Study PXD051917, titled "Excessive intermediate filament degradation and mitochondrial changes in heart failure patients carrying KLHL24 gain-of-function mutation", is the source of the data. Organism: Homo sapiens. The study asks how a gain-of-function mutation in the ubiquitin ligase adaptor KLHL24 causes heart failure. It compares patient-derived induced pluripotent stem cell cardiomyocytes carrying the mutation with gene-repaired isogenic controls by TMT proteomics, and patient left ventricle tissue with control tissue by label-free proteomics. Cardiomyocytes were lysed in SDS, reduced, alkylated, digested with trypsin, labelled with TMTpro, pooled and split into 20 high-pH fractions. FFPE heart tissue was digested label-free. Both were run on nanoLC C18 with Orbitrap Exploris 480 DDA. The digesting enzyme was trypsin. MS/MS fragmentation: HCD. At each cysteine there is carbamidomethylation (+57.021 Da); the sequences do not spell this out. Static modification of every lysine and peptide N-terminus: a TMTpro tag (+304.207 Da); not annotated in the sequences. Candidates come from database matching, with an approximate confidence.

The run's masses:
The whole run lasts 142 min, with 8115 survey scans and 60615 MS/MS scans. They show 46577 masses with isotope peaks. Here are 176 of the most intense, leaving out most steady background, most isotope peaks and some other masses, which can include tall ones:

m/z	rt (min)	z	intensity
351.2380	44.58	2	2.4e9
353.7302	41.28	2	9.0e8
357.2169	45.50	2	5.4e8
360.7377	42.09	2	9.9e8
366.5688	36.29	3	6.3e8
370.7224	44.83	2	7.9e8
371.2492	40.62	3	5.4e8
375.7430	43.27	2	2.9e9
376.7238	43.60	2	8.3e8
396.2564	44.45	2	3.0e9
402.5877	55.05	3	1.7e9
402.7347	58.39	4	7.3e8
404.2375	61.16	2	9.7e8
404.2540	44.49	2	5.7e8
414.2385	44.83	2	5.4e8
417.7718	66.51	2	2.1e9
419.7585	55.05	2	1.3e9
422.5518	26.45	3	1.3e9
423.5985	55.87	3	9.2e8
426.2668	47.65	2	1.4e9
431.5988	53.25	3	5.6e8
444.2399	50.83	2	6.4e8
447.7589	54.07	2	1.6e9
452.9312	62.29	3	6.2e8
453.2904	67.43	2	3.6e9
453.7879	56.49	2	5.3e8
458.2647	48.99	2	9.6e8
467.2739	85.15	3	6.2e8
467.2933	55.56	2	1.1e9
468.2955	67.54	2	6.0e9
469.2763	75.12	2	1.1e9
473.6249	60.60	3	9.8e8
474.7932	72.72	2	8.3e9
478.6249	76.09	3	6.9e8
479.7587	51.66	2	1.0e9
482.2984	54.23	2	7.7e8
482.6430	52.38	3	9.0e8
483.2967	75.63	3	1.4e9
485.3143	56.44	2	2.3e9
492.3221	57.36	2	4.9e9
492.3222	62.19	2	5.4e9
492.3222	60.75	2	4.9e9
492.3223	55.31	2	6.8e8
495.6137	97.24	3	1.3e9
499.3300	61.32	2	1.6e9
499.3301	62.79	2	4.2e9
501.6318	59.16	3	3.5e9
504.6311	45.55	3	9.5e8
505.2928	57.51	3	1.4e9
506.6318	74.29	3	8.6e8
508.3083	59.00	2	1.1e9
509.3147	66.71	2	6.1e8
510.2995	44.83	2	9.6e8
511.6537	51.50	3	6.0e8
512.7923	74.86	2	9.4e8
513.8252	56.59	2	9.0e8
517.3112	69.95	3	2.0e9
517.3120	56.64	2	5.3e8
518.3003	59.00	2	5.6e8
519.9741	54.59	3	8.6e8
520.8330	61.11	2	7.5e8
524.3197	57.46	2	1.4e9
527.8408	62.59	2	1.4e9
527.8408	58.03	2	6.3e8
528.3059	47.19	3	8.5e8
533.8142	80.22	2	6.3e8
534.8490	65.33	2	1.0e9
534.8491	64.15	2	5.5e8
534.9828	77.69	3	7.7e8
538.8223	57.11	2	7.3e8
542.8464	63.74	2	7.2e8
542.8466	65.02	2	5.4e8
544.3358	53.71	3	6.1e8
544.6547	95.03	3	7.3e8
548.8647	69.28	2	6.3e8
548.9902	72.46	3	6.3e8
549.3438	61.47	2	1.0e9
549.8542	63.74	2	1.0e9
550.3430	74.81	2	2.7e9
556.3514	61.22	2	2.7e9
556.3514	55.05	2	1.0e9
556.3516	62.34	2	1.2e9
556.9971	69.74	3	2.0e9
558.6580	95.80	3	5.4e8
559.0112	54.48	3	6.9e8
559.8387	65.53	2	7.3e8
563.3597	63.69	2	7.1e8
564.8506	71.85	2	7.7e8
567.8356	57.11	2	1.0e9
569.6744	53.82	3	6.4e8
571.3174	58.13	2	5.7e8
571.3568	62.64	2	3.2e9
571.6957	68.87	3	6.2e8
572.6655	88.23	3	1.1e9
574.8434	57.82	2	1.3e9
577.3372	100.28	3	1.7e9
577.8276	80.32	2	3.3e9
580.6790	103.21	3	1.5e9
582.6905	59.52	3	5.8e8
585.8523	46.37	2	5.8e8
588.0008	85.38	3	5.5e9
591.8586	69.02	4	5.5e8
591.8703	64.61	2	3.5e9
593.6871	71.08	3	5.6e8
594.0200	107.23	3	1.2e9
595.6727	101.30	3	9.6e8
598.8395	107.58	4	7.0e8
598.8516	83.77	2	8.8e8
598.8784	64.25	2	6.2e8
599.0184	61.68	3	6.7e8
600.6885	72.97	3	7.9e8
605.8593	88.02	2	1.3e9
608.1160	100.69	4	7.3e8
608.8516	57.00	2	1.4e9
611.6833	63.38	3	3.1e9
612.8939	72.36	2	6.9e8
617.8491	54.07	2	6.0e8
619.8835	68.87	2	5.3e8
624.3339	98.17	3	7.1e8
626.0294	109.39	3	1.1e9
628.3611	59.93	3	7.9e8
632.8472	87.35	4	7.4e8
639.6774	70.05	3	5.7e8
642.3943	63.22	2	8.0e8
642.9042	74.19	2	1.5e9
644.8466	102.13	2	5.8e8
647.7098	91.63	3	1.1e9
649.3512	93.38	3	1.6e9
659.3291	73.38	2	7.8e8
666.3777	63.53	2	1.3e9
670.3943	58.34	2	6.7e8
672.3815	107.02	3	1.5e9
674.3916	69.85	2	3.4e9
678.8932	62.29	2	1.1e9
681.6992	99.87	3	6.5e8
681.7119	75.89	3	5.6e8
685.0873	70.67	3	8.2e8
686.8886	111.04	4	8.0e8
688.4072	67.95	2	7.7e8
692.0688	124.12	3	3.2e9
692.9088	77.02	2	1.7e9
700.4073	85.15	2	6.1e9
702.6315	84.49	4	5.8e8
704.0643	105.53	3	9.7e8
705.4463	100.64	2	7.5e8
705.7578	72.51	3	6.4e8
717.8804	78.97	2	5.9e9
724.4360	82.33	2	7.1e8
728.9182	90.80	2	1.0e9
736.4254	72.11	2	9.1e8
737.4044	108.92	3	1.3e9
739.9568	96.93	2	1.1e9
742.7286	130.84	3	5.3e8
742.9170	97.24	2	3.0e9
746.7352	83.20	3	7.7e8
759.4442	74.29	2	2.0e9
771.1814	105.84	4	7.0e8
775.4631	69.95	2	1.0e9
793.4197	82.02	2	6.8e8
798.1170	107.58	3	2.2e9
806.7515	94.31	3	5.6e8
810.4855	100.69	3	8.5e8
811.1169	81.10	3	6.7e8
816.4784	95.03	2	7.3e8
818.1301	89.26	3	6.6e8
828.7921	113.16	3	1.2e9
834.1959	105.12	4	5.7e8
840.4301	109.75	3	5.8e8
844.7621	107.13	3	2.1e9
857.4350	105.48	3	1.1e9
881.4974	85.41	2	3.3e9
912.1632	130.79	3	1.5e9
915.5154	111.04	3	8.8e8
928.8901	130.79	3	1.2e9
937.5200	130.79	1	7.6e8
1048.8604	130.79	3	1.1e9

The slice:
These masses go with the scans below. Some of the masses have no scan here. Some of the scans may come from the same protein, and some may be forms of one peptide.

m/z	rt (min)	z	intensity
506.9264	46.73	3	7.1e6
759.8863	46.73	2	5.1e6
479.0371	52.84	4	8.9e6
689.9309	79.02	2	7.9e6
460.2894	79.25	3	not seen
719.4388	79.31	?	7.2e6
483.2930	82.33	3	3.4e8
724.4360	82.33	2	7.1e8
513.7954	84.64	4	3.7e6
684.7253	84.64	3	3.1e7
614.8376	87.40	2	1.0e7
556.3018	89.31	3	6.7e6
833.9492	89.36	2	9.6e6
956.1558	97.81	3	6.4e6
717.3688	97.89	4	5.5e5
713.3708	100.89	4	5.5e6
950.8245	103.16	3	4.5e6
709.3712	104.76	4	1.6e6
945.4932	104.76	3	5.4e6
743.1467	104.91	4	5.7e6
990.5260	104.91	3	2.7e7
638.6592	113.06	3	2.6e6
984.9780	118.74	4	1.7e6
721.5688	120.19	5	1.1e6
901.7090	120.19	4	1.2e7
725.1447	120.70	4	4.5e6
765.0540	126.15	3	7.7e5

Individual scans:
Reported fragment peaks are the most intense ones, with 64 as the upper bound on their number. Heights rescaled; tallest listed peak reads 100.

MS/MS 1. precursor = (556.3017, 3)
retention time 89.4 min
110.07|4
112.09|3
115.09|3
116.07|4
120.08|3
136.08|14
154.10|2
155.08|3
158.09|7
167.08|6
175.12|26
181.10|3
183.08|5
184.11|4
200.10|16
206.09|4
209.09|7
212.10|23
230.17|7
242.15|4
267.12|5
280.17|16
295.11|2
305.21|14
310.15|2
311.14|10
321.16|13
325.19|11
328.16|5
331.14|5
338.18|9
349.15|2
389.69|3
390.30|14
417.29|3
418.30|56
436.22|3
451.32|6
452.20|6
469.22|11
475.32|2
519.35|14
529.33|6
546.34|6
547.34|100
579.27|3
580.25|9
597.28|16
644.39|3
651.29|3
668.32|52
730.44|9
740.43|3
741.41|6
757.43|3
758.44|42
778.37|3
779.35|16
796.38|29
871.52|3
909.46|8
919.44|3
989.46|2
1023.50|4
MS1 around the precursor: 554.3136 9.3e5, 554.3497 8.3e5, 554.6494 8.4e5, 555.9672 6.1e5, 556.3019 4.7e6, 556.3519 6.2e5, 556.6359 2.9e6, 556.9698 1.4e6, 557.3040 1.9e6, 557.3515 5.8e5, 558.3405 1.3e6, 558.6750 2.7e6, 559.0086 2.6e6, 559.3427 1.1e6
Match: LEPNLQAQMYR
Estimated confidence: 99%
Protein: Isoform 2 of AP-2 complex subunit alpha-2 (AP2A2, O94973-2) (or a close relative)
Ions assigned:
imm R-NH3 112.09
imm Y 136.08
y1-NH3 158.09
y1 175.12
int. PN-CO 184.11
int. QA 200.10
int. PN 212.10
int. LQ 242.15
int. MY-CO 267.12
int. MY 295.11
intact tag 305.21
y2-NH3 321.16
int. PNL 325.19
int. QAQ 328.16
int. AQM 331.14
y2 338.18
a1 390.30
b1 418.30
y3-NH3 452.20
y3 469.22
a2 519.35
b2-H2O 529.33
b2 547.34
y4-H2O 579.27
y4-NH3 580.25
y4 597.28
b3 644.39
y5-NH3 651.29
y5 668.32
a4 730.44
b4-H2O 740.43
b4-NH3 741.41
b4 758.44
y6-NH3 779.35
y6 796.38
b5 871.52
y7 909.46
y8 1023.50

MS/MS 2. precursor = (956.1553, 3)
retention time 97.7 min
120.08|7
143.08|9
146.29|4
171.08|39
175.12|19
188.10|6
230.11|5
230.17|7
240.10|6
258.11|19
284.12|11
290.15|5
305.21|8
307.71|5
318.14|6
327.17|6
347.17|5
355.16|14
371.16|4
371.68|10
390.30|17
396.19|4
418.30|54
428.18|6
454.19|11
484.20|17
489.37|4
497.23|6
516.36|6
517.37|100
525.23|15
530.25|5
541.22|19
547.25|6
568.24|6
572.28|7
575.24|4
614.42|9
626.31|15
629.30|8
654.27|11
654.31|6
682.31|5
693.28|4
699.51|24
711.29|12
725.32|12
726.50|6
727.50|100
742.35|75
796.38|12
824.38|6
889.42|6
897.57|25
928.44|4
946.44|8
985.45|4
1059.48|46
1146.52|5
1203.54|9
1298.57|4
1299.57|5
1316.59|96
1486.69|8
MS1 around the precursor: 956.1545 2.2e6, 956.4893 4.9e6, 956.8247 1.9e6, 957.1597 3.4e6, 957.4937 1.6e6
Match: IVPLP[+15.9949]GP[+15.9949]P[+15.9949]GAEGLP[+15.9949]GSP[+15.9949]GFP[+15.9949]GPQGDR
Estimated confidence: 75%
Could also be: something else, 25%
Protein: Collagen alpha-1(IV) chain (COL4A1, P02462), if the peptide is right
Ions assigned:
imm F 120.08
int. P[+15.9949]G-CO 143.08
int. P[+15.9949]G 171.08
y1 175.12
int. GAE-H2O 240.10
int. GAE 258.11
int. P[+15.9949]GP[+15.9949] 284.12
y2 290.15
intact tag 305.21
int. P[+15.9949]GF 318.14
y3 347.17
int. P[+15.9949]P[+15.9949]GA 355.16
int. P[+15.9949]GAE 371.16
y7++ 371.68
a1 390.30
int. P[+15.9949]GPQ 396.19
b1 418.30
int. P[+15.9949]GAEG 428.18
int. P[+15.9949]GP[+15.9949]P[+15.9949]G 454.19
int. P[+15.9949]P[+15.9949]GAE 484.20
a2 489.37
b2 517.37
int. P[+15.9949]GP[+15.9949]P[+15.9949]GA 525.23
y10++ 530.25
int. P[+15.9949]P[+15.9949]GAEG 541.22
int. P[+15.9949]GPQGD 568.24
y5 572.28
int. P[+15.9949]GSP[+15.9949]GF 575.24
b3 614.42
y6 629.30
a4 699.51
y7-NH3 725.32
b4 727.50
y7 742.35
y8 889.42
b6 897.57
y9 946.44
y20++ 985.45
y10 1059.48
y11 1146.52
y12 1203.54
y13-H2O 1298.57
y13-NH3 1299.57
y13 1316.59
y15 1486.69

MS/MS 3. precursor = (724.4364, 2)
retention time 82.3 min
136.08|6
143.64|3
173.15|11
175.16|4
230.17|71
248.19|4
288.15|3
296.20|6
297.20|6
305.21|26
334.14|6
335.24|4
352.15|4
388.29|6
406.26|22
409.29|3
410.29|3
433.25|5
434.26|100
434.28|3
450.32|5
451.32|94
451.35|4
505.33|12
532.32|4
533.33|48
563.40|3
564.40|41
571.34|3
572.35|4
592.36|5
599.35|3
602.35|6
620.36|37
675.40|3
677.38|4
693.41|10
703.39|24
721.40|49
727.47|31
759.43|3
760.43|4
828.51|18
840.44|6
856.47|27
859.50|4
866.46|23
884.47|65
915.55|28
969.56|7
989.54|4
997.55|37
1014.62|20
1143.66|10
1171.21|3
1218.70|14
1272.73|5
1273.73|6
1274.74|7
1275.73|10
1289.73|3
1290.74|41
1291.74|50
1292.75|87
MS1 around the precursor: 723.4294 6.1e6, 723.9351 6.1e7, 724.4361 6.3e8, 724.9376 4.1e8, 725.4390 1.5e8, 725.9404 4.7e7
Match: EVSTYIK
Estimated confidence: 99%
Protein: Elongation factor 1-alpha 1 (EEF1A1, P68104) (or a close relative)
Ions assigned:
imm Y 136.08
int. VST 288.15
intact tag 305.21
int. STY-H2O 334.14
int. STY 352.15
a1 406.26
b1 434.26
y1 451.32
a2 505.33
b2 533.33
y2 564.40
a3 592.36
b3-H2O 602.35
b3 620.36
a4 693.41
b4-H2O 703.39
b4 721.40
y3 727.47
y4 828.51
a5 856.47
b5-H2O 866.46
b5 884.47
y5 915.55
a6 969.56
b6 997.55
y6 1014.62

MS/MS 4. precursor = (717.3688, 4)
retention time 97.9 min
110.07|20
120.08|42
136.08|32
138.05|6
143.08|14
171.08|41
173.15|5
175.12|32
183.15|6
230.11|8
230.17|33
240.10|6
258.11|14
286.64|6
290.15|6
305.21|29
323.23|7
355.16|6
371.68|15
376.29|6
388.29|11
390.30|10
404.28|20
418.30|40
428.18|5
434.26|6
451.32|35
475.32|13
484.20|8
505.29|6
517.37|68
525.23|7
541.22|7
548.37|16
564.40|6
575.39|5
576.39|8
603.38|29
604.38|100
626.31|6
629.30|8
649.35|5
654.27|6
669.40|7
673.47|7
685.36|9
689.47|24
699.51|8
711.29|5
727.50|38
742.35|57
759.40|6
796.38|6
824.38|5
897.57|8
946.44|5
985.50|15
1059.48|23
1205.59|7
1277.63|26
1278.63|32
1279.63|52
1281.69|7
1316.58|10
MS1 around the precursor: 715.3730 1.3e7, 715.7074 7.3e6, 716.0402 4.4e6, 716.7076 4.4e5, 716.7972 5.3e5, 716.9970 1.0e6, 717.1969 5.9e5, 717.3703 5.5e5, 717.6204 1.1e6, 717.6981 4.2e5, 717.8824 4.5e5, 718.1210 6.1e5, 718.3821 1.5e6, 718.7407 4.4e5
Match: IVPLP[+15.9949]GP[+15.9949]P[+15.9949]GAEGLP[+15.9949]GSP[+15.9949]GFP[+15.9949]GPQGDR
Estimated confidence: 40%
Could also be: something else, 60%
Protein: Collagen alpha-1(IV) chain (COL4A1, P02462), if the peptide is right
Ions assigned:
imm F 120.08
y1 175.12
int. GAE-H2O 240.10
int. GAE 258.11
y5++ 286.64
intact tag 305.21
int. P[+15.9949]P[+15.9949]GA 355.16
y7++ 371.68
a1 390.30
b1 418.30
int. P[+15.9949]GAEG 428.18
int. P[+15.9949]P[+15.9949]GAE 484.20
b2 517.37
int. P[+15.9949]GP[+15.9949]P[+15.9949]GA 525.23
int. P[+15.9949]P[+15.9949]GAEG 541.22
y6 629.30
a4 699.51
b4 727.50
y7 742.35
b6 897.57
y9 946.44
y10 1059.48
y13 1316.58

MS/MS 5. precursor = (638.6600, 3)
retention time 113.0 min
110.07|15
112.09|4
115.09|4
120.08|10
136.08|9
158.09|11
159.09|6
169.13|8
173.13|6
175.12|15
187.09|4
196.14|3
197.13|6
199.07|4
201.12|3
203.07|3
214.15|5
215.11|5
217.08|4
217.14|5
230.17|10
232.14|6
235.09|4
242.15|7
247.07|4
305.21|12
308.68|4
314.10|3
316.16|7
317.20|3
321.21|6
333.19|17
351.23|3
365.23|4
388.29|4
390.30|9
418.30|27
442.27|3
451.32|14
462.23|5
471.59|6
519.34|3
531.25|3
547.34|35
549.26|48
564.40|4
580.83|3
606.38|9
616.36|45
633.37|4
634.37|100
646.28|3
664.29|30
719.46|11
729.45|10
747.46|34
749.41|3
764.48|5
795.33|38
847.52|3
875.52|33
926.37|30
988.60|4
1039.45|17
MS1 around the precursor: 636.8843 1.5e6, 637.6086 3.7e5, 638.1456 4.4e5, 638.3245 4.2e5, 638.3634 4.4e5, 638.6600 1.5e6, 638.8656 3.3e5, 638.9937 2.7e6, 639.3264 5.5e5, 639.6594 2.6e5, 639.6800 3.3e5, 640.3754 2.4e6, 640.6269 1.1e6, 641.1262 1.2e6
Match: IESIQLMMDSETGR
Estimated confidence: 99%
Protein: RNA-binding protein 39 (RBM39, Q14498)
Ions assigned:
imm R-NH3 112.09
y1-NH3 158.09
int. SI-CO 173.13
y1 175.12
int. ES-H2O 199.07
int. SI 201.12
int. DS 203.07
int. IQ-CO 214.15
y2-NH3 215.11
int. ES 217.08
y2 232.14
int. IQ 242.15
int. MD 247.07
intact tag 305.21
y3-NH3 316.16
y3 333.19
a1 390.30
b1 418.30
y4 462.23
a2 519.34
y5-H2O 531.25
b2 547.34
y5 549.26
a3 606.38
b3-H2O 616.36
b3 634.37
y6-H2O 646.28
y6 664.29
a4 719.46
b4-H2O 729.45
b4 747.46
y7 795.33
a5 847.52
b5 875.52
y8 926.37
b6 988.60
y9 1039.45

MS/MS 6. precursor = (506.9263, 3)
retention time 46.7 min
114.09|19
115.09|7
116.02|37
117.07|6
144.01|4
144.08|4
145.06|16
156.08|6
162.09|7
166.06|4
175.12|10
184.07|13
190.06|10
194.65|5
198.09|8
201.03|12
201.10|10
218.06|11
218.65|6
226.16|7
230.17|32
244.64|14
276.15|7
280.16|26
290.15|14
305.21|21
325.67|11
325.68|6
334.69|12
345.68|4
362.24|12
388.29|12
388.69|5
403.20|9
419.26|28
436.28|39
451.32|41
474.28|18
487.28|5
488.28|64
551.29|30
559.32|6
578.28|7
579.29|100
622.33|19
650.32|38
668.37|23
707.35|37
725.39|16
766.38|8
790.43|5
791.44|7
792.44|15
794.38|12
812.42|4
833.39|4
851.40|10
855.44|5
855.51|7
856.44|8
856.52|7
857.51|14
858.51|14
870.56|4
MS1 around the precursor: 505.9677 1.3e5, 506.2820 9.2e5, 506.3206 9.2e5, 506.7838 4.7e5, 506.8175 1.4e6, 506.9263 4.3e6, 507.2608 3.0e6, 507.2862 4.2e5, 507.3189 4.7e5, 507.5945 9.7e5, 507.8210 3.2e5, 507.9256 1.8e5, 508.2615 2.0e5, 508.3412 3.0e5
Match: GGCAGSGCGK
Estimated confidence: 99%
Protein: Collagen alpha-1(IV) chain (COL4A1, P02462)
Ions assigned:
y1++ 226.16
intact tag 305.21
y3++ 334.69
b1 362.24
b2 419.26
y1 451.32
a3 551.29
b3 579.29
a4 622.33
b4 650.32
y3 668.37
b5 707.35
y4 725.39
a6 766.38
b6 794.38
y5 812.42
b7-H2O 833.39
b7 851.40

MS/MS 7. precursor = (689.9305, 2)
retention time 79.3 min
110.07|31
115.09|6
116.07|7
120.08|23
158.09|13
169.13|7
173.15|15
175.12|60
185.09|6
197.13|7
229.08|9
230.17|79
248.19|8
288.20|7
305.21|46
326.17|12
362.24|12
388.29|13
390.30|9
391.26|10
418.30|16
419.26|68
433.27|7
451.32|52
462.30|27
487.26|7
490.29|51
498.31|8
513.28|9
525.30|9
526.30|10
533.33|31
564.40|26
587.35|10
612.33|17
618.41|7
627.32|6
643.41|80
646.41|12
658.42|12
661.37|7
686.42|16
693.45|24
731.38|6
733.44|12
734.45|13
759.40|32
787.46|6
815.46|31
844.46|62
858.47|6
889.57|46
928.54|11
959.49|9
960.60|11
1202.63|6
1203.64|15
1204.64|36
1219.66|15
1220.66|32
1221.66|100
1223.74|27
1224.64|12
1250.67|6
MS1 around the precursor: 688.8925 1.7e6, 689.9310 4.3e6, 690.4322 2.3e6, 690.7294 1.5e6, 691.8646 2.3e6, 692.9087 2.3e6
Match: NAPVELK
Estimated confidence: 99%
Protein: 26S proteasome non-ATPase regulatory subunit 5 (PSMD5, Q16401)
Ions assigned:
intact tag 305.21
int. PVE 326.17
a1 391.26
b1 419.26
y1 451.32
a2 462.30
b2 490.29
y2 564.40
b3 587.35
a4 658.42
b4 686.42
y3 693.45
a5 787.46
b5 815.46
y5 889.57
b6 928.54
y6 960.60
Probable co-eluting peptide: LDISNNQLR/2 at m/z 688.89, with y1 175.12, y2 288.20, b2 533.33, b3 646.41, b4 733.44, y7 844.46, y8 959.49

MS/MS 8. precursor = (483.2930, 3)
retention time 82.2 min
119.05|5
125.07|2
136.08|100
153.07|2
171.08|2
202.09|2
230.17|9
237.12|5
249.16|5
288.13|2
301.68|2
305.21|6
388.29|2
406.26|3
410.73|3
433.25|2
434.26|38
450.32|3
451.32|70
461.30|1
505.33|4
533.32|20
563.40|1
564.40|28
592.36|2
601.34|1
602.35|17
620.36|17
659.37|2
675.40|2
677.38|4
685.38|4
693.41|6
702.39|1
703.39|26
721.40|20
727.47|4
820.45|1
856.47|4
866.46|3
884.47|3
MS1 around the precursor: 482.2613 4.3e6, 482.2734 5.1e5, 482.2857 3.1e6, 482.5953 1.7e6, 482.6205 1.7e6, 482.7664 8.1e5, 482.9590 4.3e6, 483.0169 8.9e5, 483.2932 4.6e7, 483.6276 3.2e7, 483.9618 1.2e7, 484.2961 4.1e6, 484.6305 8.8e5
Same neutral mass as scan 3, at another charge and at about the same time. Shared peaks include scan 3's b1, b2, b3, b4, b5, y1, y2 and y3.
Match: EVSTYIK
Estimated confidence: 99%
Protein: Elongation factor 1-alpha 1 (EEF1A1, P68104) (or a close relative)
Ions assigned:
imm Y 136.08
intact tag 305.21
a1 406.26
b1 434.26
y1 451.32
a2 505.33
b2 533.32
y2 564.40
a3 592.36
b3-H2O 602.35
b3 620.36
a4 693.41
b4-H2O 703.39
b4 721.40
y3 727.47
a5 856.47
b5-H2O 866.46
b5 884.47

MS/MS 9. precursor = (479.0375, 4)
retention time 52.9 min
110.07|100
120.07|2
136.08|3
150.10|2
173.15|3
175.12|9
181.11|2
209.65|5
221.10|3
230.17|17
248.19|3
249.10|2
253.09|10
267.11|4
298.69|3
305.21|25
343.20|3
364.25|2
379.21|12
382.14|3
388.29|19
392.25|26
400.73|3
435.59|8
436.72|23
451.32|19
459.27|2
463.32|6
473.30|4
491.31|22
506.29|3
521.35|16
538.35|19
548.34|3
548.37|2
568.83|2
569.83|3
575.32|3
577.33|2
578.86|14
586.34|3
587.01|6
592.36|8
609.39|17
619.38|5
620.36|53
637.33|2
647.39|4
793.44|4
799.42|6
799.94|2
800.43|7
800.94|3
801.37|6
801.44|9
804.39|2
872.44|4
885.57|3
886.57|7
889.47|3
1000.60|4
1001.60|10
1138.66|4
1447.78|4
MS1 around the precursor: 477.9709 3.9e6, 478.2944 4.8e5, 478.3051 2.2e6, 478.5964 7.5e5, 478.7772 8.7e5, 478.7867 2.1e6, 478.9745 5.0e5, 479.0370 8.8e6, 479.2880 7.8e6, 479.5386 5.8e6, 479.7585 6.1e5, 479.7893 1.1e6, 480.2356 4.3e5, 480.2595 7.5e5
Match: SVEHDKASK
Estimated confidence: 99%
Protein: 26S proteasome non-ATPase regulatory subunit 5 (PSMD5, Q16401)
Ions assigned:
imm H 110.07
int. EH-H2O 249.10
int. HD 253.09
int. EH 267.11
intact tag 305.21
a1 364.25
b4++ 379.21
int. EHD 382.14
b1 392.25
b6+++ 435.59
b5++ 436.72
y1 451.32
b7+++ 459.27
a2 463.32
b2-H2O 473.30
b2 491.31
y4++ 521.35
y2 538.35
int. DK 548.34
y5++ 578.86
a3 592.36
y3 609.39
int. DKA 619.38
b3 620.36
y6++ 647.39
b5 872.44

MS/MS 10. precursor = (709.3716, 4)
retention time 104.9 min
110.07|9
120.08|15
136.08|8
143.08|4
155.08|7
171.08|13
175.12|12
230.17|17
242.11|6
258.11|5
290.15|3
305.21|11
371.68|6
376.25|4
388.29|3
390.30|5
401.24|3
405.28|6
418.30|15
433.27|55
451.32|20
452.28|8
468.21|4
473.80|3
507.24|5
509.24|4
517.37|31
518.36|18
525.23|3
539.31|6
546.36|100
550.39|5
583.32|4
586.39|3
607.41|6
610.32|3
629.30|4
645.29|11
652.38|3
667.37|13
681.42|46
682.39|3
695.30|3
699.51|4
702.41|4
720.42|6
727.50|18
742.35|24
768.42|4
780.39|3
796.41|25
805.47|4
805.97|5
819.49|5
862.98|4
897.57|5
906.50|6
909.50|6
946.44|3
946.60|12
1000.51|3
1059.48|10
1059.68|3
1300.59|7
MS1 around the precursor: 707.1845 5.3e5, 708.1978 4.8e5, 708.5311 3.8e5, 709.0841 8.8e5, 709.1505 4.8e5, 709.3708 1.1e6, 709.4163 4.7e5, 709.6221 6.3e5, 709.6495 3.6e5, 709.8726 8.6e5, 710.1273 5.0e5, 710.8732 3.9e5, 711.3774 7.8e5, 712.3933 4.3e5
Match: IVPLP[+15.9949]GPP[+15.9949]GAEGLPGSP[+15.9949]GFP[+15.9949]GPQGDR
Estimated confidence: 30%
Could also be: something else, 70%
Protein: Collagen alpha-1(IV) chain (COL4A1, P02462), if the peptide is right
Ions assigned:
imm F 120.08
y1 175.12
int. P[+15.9949]GA 242.11
int. GAE 258.11
intact tag 305.21
y7++ 371.68
a1 390.30
b1 418.30
int. PP[+15.9949]GAE 468.21
int. P[+15.9949]GPP[+15.9949]GA 509.24
b2 517.37
int. PP[+15.9949]GAEG 525.23
y6 629.30
a4 699.51
b4 727.50
y7 742.35
b6 897.57
y9 946.44
y10 1059.48
y13 1300.59

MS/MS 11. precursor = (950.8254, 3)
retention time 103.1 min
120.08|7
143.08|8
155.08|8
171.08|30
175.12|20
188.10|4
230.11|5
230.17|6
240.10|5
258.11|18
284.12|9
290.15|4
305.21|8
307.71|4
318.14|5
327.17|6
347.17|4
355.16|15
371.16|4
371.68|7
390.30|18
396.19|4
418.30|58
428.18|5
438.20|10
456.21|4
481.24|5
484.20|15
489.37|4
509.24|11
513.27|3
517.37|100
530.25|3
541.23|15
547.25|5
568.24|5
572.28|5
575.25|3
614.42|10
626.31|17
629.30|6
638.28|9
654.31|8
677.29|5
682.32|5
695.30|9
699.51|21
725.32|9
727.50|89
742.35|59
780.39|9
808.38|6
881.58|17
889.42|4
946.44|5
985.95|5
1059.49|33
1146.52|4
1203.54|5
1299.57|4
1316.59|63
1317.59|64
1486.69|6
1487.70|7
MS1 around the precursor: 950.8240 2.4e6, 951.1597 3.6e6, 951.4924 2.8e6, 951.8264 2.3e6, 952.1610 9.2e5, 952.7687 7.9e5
Match: IVPLPGP[+15.9949]P[+15.9949]GAEGLP[+15.9949]GSP[+15.9949]GFP[+15.9949]GPQGDR
Estimated confidence: 65%
Could also be: IVPLP[+15.9949]GPP[+15.9949]GAEGLP[+15.9949]GSP[+15.9949]GFP[+15.9949]GPQGDR, 5%; something else, 30%
Protein: Collagen alpha-1(IV) chain (COL4A1, P02462), if the peptide is right
Ions assigned (top candidate):
imm F 120.08
int. GP[+15.9949]-CO 143.08
int. PG 155.08
int. GP[+15.9949] 171.08
y1 175.12
int. GAE-H2O 240.10
int. GAE 258.11
int. GP[+15.9949]P[+15.9949] 284.12
y2 290.15
intact tag 305.21
int. P[+15.9949]GF 318.14
y3 347.17
int. P[+15.9949]P[+15.9949]GA 355.16
int. P[+15.9949]GAE 371.16
y7++ 371.68
a1 390.30
int. P[+15.9949]GPQ 396.19
b1 418.30
int. P[+15.9949]GAEG 428.18
int. PGP[+15.9949]P[+15.9949]G 438.20
int. P[+15.9949]P[+15.9949]GAE 484.20
a2 489.37
int. PGP[+15.9949]P[+15.9949]GA 509.24
b2 517.37
y10++ 530.25
int. P[+15.9949]P[+15.9949]GAEG 541.23
int. P[+15.9949]GPQGD 568.24
y5 572.28
int. P[+15.9949]GSP[+15.9949]GF 575.25
b3 614.42
y6 629.30
a4 699.51
y7-NH3 725.32
b4 727.50
y7 742.35
b6 881.58
y8 889.42
y9 946.44
y10 1059.49
y11 1146.52
y12 1203.54
y13-NH3 1299.57
y13 1316.59
y13 M+1 1317.59
y15 1486.69
y15 M+1 1487.70

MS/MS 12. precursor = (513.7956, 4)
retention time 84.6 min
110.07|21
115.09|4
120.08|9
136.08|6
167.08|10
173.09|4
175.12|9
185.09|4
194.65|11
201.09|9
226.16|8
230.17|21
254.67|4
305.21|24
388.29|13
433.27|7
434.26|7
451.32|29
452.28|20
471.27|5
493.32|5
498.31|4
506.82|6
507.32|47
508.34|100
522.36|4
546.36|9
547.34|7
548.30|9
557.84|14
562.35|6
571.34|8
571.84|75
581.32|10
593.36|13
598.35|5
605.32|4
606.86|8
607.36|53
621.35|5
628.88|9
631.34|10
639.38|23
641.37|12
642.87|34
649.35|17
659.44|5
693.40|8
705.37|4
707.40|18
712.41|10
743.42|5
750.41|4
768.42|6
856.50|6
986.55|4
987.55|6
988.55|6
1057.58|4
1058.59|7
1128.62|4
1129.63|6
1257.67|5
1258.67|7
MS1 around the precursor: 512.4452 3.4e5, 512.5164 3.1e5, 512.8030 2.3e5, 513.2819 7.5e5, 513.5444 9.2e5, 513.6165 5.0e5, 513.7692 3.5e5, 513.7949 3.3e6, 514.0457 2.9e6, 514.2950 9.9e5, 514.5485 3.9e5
Match: FEKEAAEMGK
Estimated confidence: 99%
Protein: Elongation factor 1-alpha 1 (EEF1A1, P68104) (or a close relative)
Ions assigned:
imm F 120.08
int. EA-CO 173.09
int. EA 201.09
y1++ 226.16
y2++ 254.67
intact tag 305.21
y1 451.32
b1 452.28
b3-H2O++ 498.31
b3++ 507.32
y2 508.34
int. EK 562.35
b4++ 571.84
b2 581.32
b5-H2O++ 598.35
b5++ 607.36
y3 639.38
b6++ 642.87
b7++ 707.40
y4-H2O 750.41
y4 768.42

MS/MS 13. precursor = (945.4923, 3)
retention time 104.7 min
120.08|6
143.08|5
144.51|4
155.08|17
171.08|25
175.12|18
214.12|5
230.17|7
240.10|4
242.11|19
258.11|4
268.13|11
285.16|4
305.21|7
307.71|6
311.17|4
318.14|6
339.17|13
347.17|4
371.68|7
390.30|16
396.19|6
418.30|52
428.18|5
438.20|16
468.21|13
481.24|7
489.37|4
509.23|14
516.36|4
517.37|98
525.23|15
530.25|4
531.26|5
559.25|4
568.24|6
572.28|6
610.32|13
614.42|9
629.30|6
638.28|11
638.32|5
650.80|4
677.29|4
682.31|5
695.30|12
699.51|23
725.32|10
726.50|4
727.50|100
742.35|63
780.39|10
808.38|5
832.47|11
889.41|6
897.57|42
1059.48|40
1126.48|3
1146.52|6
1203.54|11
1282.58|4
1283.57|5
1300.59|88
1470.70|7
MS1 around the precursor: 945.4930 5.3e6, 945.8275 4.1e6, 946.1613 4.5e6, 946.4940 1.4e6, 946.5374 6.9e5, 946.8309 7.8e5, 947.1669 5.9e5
Match: IVPLP[+15.9949]GPP[+15.9949]GAEGLPGSP[+15.9949]GFP[+15.9949]GPQGDR
Estimated confidence: 70%
Could also be: something else, 30%
Protein: Collagen alpha-1(IV) chain (COL4A1, P02462), if the peptide is right
Ions assigned:
imm F 120.08
int. P[+15.9949]G-CO 143.08
int. GP 155.08
int. P[+15.9949]G 171.08
y1 175.12
int. GAE-H2O 240.10
int. P[+15.9949]GA 242.11
int. GAE 258.11
int. P[+15.9949]GP 268.13
intact tag 305.21
int. P[+15.9949]GF 318.14
int. PP[+15.9949]GA 339.17
y3 347.17
y7++ 371.68
a1 390.30
int. P[+15.9949]GPQ 396.19
b1 418.30
int. P[+15.9949]GAEG 428.18
int. P[+15.9949]GPP[+15.9949]G 438.20
int. PP[+15.9949]GAE 468.21
a2 489.37
int. P[+15.9949]GPP[+15.9949]GA 509.23
b2 517.37
int. PP[+15.9949]GAEG 525.23
y10++ 530.25
int. PGSP[+15.9949]GF 559.25
int. P[+15.9949]GPQGD 568.24
y5 572.28
b3 614.42
y6 629.30
y13++ 650.80
a4 699.51
y7-NH3 725.32
b4 727.50
y7 742.35
y8 889.41
b6 897.57
y10 1059.48
y11 1146.52
y12 1203.54
y13-H2O 1282.58
y13-NH3 1283.57
y13 1300.59
y15 1470.70

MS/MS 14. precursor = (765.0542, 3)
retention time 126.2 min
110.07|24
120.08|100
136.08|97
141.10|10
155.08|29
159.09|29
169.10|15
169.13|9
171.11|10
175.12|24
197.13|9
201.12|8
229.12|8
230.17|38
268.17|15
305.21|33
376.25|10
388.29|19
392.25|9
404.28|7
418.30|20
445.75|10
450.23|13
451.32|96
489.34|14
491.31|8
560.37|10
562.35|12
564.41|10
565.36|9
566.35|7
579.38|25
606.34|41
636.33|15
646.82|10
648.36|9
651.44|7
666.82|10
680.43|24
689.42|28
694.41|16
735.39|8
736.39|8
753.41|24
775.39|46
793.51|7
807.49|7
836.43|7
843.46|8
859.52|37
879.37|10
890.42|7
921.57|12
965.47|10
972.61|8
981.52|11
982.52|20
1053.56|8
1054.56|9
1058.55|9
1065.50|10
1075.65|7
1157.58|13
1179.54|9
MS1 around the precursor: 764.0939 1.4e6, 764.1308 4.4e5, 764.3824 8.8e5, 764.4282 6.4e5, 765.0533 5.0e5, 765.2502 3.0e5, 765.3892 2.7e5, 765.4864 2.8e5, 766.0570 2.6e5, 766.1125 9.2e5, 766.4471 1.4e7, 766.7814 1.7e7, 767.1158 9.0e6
Match: unknown
Part of the spectrum fits: SVDFLDAYPGILDQK/3 at m/z 763.76, with y1 451.32, b2 491.31, y2 579.38, b3 606.34, y3 694.41, b4 753.41, y4 807.49, b6 981.52

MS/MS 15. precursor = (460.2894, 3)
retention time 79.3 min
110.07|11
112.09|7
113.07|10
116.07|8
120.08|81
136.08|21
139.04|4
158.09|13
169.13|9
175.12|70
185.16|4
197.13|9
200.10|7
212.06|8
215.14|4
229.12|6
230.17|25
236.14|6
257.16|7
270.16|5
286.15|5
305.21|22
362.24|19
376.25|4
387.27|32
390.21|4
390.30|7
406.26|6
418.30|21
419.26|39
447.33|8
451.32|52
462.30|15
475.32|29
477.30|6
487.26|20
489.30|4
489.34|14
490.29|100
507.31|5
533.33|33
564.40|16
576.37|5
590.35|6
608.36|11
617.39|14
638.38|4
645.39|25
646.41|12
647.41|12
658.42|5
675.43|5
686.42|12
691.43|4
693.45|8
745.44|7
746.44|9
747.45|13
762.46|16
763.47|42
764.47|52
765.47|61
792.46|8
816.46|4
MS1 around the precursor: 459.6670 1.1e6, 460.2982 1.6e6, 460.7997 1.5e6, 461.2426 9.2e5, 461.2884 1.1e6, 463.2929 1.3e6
Same neutral mass as scan 7, at another charge and at about the same time. Shared peaks include that scan's b1, b2, b4, y1, y2 and y3.
Match: NAPVELK
Estimated confidence: 98%
Protein: 26S proteasome non-ATPase regulatory subunit 5 (PSMD5, Q16401)
Ions assigned:
intact tag 305.21
b1 419.26
y1 451.32
a2 462.30
b2 490.29
y2 564.40
a4 658.42
y3-H2O 675.43
b4 686.42
y3 693.45

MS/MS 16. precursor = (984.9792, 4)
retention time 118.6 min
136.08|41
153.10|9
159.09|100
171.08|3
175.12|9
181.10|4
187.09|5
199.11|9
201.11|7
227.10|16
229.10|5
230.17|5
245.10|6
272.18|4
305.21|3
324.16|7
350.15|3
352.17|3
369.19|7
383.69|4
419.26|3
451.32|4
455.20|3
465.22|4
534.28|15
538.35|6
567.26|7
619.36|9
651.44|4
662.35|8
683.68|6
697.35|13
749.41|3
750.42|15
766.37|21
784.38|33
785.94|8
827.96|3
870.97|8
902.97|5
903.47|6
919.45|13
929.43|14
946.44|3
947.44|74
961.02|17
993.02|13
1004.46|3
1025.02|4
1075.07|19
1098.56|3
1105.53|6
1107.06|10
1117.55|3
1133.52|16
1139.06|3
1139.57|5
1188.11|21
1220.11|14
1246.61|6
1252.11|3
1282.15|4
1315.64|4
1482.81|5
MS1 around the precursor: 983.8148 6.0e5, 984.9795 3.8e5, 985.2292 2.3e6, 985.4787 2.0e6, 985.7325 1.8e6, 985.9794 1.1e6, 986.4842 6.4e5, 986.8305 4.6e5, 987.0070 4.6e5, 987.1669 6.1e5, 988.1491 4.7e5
Match: NDYSYWLSTPEPMPM[+15.9949]SM[+15.9949]APITGENIRPFISR
Estimated confidence: 85%
Could also be: NDYSYWLSTPEPM[+15.9949]PMSM[+15.9949]APITGENIRPFISR, 10%
Protein: Collagen alpha-1(IV) chain (COL4A1, P02462)
Ions assigned (top candidate):
imm Y 136.08
imm W 159.09
y1 175.12
int. TP-H2O 181.10
int. TP 199.11
int. PM-CO 201.11
int. PE 227.10
int. PM 229.10
int. PM[+15.9949] 245.10
intact tag 305.21
int. PEP 324.16
int. YW 350.15
b1 419.26
int. PEPM 455.20
b2 534.28
y5 619.36
y18+++ 683.68
b3 697.35
y13++ 750.42
b4-H2O 766.37
b4 784.38
y14++ 785.94
y16-CH4SO++ 870.97
y16++ 902.97
y16++ M+1 903.47
a5 919.45
b5-H2O 929.43
b5 947.44
y18-CH4SO++ 993.02
y18++ 1025.02
a6 1105.53
y20-CH4SO++ 1107.06
b6 1133.52
y20++ 1139.06
y20++ M+1 1139.57
y22-CH4SO++ 1220.11
b7 1246.61
y22++ 1252.11
b8-H2O 1315.64
y13-NH3 1482.81

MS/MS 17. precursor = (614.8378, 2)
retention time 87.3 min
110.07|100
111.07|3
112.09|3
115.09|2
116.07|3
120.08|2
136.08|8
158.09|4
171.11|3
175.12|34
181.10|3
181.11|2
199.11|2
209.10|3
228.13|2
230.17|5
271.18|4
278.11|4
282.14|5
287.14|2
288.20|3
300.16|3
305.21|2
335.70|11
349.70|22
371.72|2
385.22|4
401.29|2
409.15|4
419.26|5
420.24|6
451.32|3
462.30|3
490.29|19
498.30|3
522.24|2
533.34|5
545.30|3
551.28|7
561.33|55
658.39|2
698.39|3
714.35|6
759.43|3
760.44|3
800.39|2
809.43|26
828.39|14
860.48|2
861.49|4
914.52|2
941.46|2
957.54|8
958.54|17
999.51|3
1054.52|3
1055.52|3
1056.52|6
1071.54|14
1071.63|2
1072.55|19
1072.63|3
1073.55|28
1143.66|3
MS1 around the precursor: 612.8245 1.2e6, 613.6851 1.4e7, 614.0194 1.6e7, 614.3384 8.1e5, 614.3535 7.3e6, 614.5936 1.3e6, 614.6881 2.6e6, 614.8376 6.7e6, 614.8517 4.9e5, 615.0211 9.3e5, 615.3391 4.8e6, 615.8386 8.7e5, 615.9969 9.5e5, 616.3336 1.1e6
Match: DMYNIIR
Estimated confidence: 99%
Protein: Holocytochrome c-type synthase (HCCS, P53701)
Ions assigned:
imm R-NH3 112.09
imm Y 136.08
y1-NH3 158.09
y1 175.12
y2-NH3 271.18
y2 288.20
intact tag 305.21
y3 401.29
int. MYN 409.15
b1 420.24
y4-NH3 498.30
int. MYNI 522.24
b2 551.28
b3 714.35
a4 800.39
y6 809.43
b4 828.39
Probable co-eluting peptide: NAAHALPTTLGALER/3 at m/z 613.68, with b2 490.29, y5 545.30, b3 561.33, y6 658.39, b4 698.39, y7 759.43, y8 860.48, y9 957.54

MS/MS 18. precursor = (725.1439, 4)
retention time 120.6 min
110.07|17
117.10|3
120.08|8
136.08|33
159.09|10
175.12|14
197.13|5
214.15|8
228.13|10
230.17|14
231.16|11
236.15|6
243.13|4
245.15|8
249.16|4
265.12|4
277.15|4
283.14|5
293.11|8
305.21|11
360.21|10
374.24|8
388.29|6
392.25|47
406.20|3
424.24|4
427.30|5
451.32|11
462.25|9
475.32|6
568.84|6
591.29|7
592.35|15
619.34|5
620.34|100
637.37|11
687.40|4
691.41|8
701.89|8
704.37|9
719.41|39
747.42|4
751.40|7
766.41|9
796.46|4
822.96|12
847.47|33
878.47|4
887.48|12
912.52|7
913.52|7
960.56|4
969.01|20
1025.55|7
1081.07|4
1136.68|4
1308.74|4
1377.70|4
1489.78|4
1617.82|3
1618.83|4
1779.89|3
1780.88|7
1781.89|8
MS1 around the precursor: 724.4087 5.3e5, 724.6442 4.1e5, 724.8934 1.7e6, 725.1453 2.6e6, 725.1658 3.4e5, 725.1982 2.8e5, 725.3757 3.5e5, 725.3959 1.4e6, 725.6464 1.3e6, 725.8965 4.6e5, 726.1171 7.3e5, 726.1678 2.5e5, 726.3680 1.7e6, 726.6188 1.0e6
Match: SPMVQIYELEEHKIETWR as its M+1 isotope
Estimated confidence: 99%
Protein: 5'-AMP-activated protein kinase subunit gamma-2 (PRKAG2, Q9UGJ0)
Ions assigned:
imm H 110.07
imm Y 136.08
imm W 159.09
y1 175.12
int. VQ 228.13
int. EL 243.13
int. IY-CO 249.16
int. YE-CO 265.12
int. IY 277.15
int. YE 293.11
intact tag 305.21
b1 392.25
int. IYE 406.20
y3 462.25
y6++ 568.84
y4 591.29
a3 592.35
b3 620.34
y7++ 637.37
a4 691.41
y8++ 701.89
y5 704.37
b4 719.41
y9++ 766.41
y10++ 822.96
b5 847.47
y11-H2O++ 878.47
y11++ 887.48
b6 960.56
y12++ 969.01
y13++ 1025.55
y14-NH3++ 1081.07
y6 1136.68

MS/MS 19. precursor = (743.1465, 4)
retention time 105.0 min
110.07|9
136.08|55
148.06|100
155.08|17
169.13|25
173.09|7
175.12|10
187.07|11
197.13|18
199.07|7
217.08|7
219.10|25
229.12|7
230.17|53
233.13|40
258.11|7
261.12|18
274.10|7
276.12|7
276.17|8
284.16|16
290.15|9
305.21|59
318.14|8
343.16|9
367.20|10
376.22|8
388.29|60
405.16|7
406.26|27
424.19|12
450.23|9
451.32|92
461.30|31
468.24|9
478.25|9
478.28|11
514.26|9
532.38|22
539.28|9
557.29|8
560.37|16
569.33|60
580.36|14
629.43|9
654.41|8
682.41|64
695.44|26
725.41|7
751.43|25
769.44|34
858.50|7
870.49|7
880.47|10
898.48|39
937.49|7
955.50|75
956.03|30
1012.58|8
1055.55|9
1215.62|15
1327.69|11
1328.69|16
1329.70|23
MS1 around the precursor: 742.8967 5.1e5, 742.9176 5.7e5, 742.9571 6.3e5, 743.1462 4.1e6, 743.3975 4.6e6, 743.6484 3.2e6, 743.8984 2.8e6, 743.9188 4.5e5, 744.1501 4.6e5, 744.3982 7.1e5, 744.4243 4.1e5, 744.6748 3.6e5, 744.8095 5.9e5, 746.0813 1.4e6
Match: TYLSEGPYYVKPVSTTAVEGAE
Estimated confidence: 99%
Protein: 26S proteasome non-ATPase regulatory subunit 5 (PSMD5, Q16401)
Ions assigned:
imm Y 136.08
y1 148.06
int. GP 155.08
int. PV-CO 169.13
int. TA 173.09
int. EG 187.07
int. PV 197.13
int. SE-H2O 199.07
int. SE 217.08
y2 219.10
int. VE 229.12
int. PY-CO 233.13
y3-H2O 258.11
int. PY 261.12
int. SEG 274.10
y3 276.12
int. PVS 284.16
intact tag 305.21
int. GPY 318.14
y4 405.16
b1 406.26
int. PYY 424.19
int. VK 532.38
int. PVSTTA 557.29
b2 569.33
int. VKP 629.43
a3 654.41
b3 682.41
int. YVK 695.44
b4-H2O 751.43
b4 769.44
int. YYVK 858.50
a5 870.49
b5-H2O 880.47
b5 898.48
b6-H2O 937.49
b6 955.50
b8 1215.62

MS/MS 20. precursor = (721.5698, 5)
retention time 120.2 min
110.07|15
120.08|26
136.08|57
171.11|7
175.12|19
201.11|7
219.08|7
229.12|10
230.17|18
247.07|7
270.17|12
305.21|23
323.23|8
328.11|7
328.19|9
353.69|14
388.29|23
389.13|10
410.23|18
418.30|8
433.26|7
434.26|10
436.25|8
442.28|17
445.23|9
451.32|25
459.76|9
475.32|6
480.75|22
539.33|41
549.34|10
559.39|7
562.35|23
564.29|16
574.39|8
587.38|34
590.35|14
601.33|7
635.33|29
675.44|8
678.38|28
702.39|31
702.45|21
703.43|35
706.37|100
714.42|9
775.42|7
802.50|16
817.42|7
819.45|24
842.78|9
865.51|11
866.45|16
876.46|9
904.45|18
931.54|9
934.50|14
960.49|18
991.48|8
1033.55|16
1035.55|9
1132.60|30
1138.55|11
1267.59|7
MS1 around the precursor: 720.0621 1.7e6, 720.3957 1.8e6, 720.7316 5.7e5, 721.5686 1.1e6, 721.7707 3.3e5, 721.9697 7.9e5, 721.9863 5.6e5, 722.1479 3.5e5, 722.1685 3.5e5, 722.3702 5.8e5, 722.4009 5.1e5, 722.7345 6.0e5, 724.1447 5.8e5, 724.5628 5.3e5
Match: SGDAAIVDMVPGKPMCVESFSDYPPLGR
Estimated confidence: 90%
Protein: Elongation factor 1-alpha 1 (EEF1A1, P68104) (or a close relative)
Ions assigned:
imm F 120.08
imm Y 136.08
int. LG 171.11
y1 175.12
int. DM-CO 219.08
int. VE 229.12
int. DM 247.07
y5++ 270.17
intact tag 305.21
int. IVD 328.19
int. PMC 389.13
y4 442.28
y5 539.33
b3 564.29
int. PGK 587.38
b4 635.33
y6 702.39
b5 706.37
y7 817.42
b6 819.45
y8 904.45
b8 1033.55
y10 1138.55
y11 1267.59

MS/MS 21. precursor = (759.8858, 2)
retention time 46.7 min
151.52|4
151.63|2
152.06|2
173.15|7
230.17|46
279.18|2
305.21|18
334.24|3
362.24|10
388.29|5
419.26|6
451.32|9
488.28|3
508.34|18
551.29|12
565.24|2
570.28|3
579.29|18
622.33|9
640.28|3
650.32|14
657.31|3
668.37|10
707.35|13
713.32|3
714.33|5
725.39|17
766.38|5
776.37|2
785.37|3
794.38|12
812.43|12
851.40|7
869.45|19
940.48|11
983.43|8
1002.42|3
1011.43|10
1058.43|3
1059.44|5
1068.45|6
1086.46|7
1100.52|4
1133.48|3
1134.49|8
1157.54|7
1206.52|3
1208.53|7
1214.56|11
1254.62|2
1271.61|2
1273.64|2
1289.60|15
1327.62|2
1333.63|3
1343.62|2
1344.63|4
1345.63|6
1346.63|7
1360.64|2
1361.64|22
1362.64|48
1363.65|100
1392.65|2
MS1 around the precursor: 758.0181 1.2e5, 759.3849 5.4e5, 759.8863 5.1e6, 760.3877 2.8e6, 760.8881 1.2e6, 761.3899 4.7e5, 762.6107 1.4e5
Same neutral mass as scan 6, at another charge and at about the same time. Shared peaks include scan 6's b4, b5, b6, b7, y1, y3, y4 and y5.
Match: GGCAGSGCGK
Estimated confidence: 99%
Protein: Collagen alpha-1(IV) chain (COL4A1, P02462)
Ions assigned:
intact tag 305.21
a1 334.24
b1 362.24
b2 419.26
y1 451.32
y2 508.34
a3 551.29
b3 579.29
a4 622.33
b4 650.32
y3 668.37
b5 707.35
y4 725.39
a6 766.38
b6-H2O 776.37
b6 794.38
y5 812.43
b7 851.40
y6 869.45
y7 940.48
a8 983.43
b8 1011.43
b9 1068.45
y8 1100.52
y9 1157.54

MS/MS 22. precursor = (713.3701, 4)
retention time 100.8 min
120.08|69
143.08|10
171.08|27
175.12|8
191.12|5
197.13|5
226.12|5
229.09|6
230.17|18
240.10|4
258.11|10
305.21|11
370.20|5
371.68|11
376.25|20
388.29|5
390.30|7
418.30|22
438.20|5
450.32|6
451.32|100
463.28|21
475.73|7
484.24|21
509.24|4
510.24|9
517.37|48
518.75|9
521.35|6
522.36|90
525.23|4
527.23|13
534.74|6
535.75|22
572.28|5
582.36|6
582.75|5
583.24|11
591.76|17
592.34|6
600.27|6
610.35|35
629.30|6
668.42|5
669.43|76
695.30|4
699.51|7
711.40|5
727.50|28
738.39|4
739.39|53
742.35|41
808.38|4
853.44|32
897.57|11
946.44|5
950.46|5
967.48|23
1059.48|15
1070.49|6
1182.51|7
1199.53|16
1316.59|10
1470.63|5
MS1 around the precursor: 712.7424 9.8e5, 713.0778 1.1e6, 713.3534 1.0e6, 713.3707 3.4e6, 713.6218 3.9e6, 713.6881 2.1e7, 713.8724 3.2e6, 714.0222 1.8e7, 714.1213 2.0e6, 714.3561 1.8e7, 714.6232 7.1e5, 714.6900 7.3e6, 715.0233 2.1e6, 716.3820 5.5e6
Match: IVPLP[+15.9949]GPP[+15.9949]GAEGLP[+15.9949]GSP[+15.9949]GFP[+15.9949]GPQGDR
Estimated confidence: 35%
Could also be: something else, 65%
Protein: Collagen alpha-1(IV) chain (COL4A1, P02462), if the peptide is right
Ions assigned:
imm F 120.08
y1 175.12
int. GAE-H2O 240.10
int. GAE 258.11
intact tag 305.21
y7++ 371.68
a1 390.30
b1 418.30
int. P[+15.9949]GPP[+15.9949]G 438.20
int. P[+15.9949]GPP[+15.9949]GA 509.24
b2 517.37
int. PP[+15.9949]GAEG 525.23
y5 572.28
y6 629.30
a4 699.51
b4 727.50
y7 742.35
b6 897.57
y9 946.44
y10 1059.48
y13 1316.59

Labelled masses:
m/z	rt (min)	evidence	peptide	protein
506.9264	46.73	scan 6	GGCAGSGCGK	COL4A1
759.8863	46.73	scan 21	GGCAGSGCGK	COL4A1
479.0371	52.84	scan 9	SVEHDKASK	PSMD5
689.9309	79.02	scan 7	NAPVELK	PSMD5
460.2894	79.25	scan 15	NAPVELK	PSMD5
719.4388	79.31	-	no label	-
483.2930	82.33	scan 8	EVSTYIK	EEF1A1 (or a close relative)
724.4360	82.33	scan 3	EVSTYIK	EEF1A1 (or a close relative)
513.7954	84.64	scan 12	FEKEAAEMGK	EEF1A1 (or a close relative)
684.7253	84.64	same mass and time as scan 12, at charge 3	FEKEAAEMGK	EEF1A1 (or a close relative)
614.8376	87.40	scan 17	DMYNIIR	HCCS
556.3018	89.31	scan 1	LEPNLQAQMYR	AP2A2 (or a close relative)
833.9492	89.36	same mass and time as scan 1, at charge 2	LEPNLQAQMYR	AP2A2 (or a close relative)
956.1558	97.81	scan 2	IVPLP[+15.9949]GP[+15.9949]P[+15.9949]GAEGLP[+15.9949]GSP[+15.9949]GFP[+15.9949]GPQGDR (uncertain)	COL4A1, if the peptide is right
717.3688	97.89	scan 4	IVPLP[+15.9949]GP[+15.9949]P[+15.9949]GAEGLP[+15.9949]GSP[+15.9949]GFP[+15.9949]GPQGDR (only a guess)	COL4A1, if the peptide is right
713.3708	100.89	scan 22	IVPLP[+15.9949]GPP[+15.9949]GAEGLP[+15.9949]GSP[+15.9949]GFP[+15.9949]GPQGDR (only a guess)	COL4A1, if the peptide is right
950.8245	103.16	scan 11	IVPLPGP[+15.9949]P[+15.9949]GAEGLP[+15.9949]GSP[+15.9949]GFP[+15.9949]GPQGDR (uncertain)	COL4A1, if the peptide is right
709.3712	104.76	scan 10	IVPLP[+15.9949]GPP[+15.9949]GAEGLPGSP[+15.9949]GFP[+15.9949]GPQGDR (only a guess)	COL4A1, if the peptide is right
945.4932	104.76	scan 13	IVPLP[+15.9949]GPP[+15.9949]GAEGLPGSP[+15.9949]GFP[+15.9949]GPQGDR (uncertain)	COL4A1, if the peptide is right
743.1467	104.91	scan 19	TYLSEGPYYVKPVSTTAVEGAE	PSMD5
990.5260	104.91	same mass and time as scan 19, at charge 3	TYLSEGPYYVKPVSTTAVEGAE	PSMD5
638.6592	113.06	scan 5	IESIQLMMDSETGR	RBM39
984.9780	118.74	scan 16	NDYSYWLSTPEPMPM[+15.9949]SM[+15.9949]APITGENIRPFISR (site uncertain)	COL4A1
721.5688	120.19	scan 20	SGDAAIVDMVPGKPMCVESFSDYPPLGR	EEF1A1 (or a close relative)
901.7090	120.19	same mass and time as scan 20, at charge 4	SGDAAIVDMVPGKPMCVESFSDYPPLGR	EEF1A1 (or a close relative)
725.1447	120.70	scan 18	SPMVQIYELEEHKIETWR as its M+1 isotope	PRKAG2
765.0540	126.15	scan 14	no label	-

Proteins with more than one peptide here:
- Scans 3, 8, 12 and 20: 3 peptides of Elongation factor 1-alpha 1 (EEF1A1, P68104). These scans cover residues 42-51, 173-179 and 396-423 of its 462 residues. Each could also come from a close relative.
- Scans 6, 16 and 21: 2 peptides of Collagen alpha-1(IV) chain (COL4A1, P02462). These scans cover residues 29-38 and 1517-1547 of its 1669 residues. Scans 2, 4, 10, 11, 13 and 22 may belong here too.
- Scans 7, 9, 15 and 19: 3 peptides of 26S proteasome non-ATPase regulatory subunit 5 (PSMD5, Q16401). These scans cover residues 352-358, 445-453 and 483-504 of its 504 residues.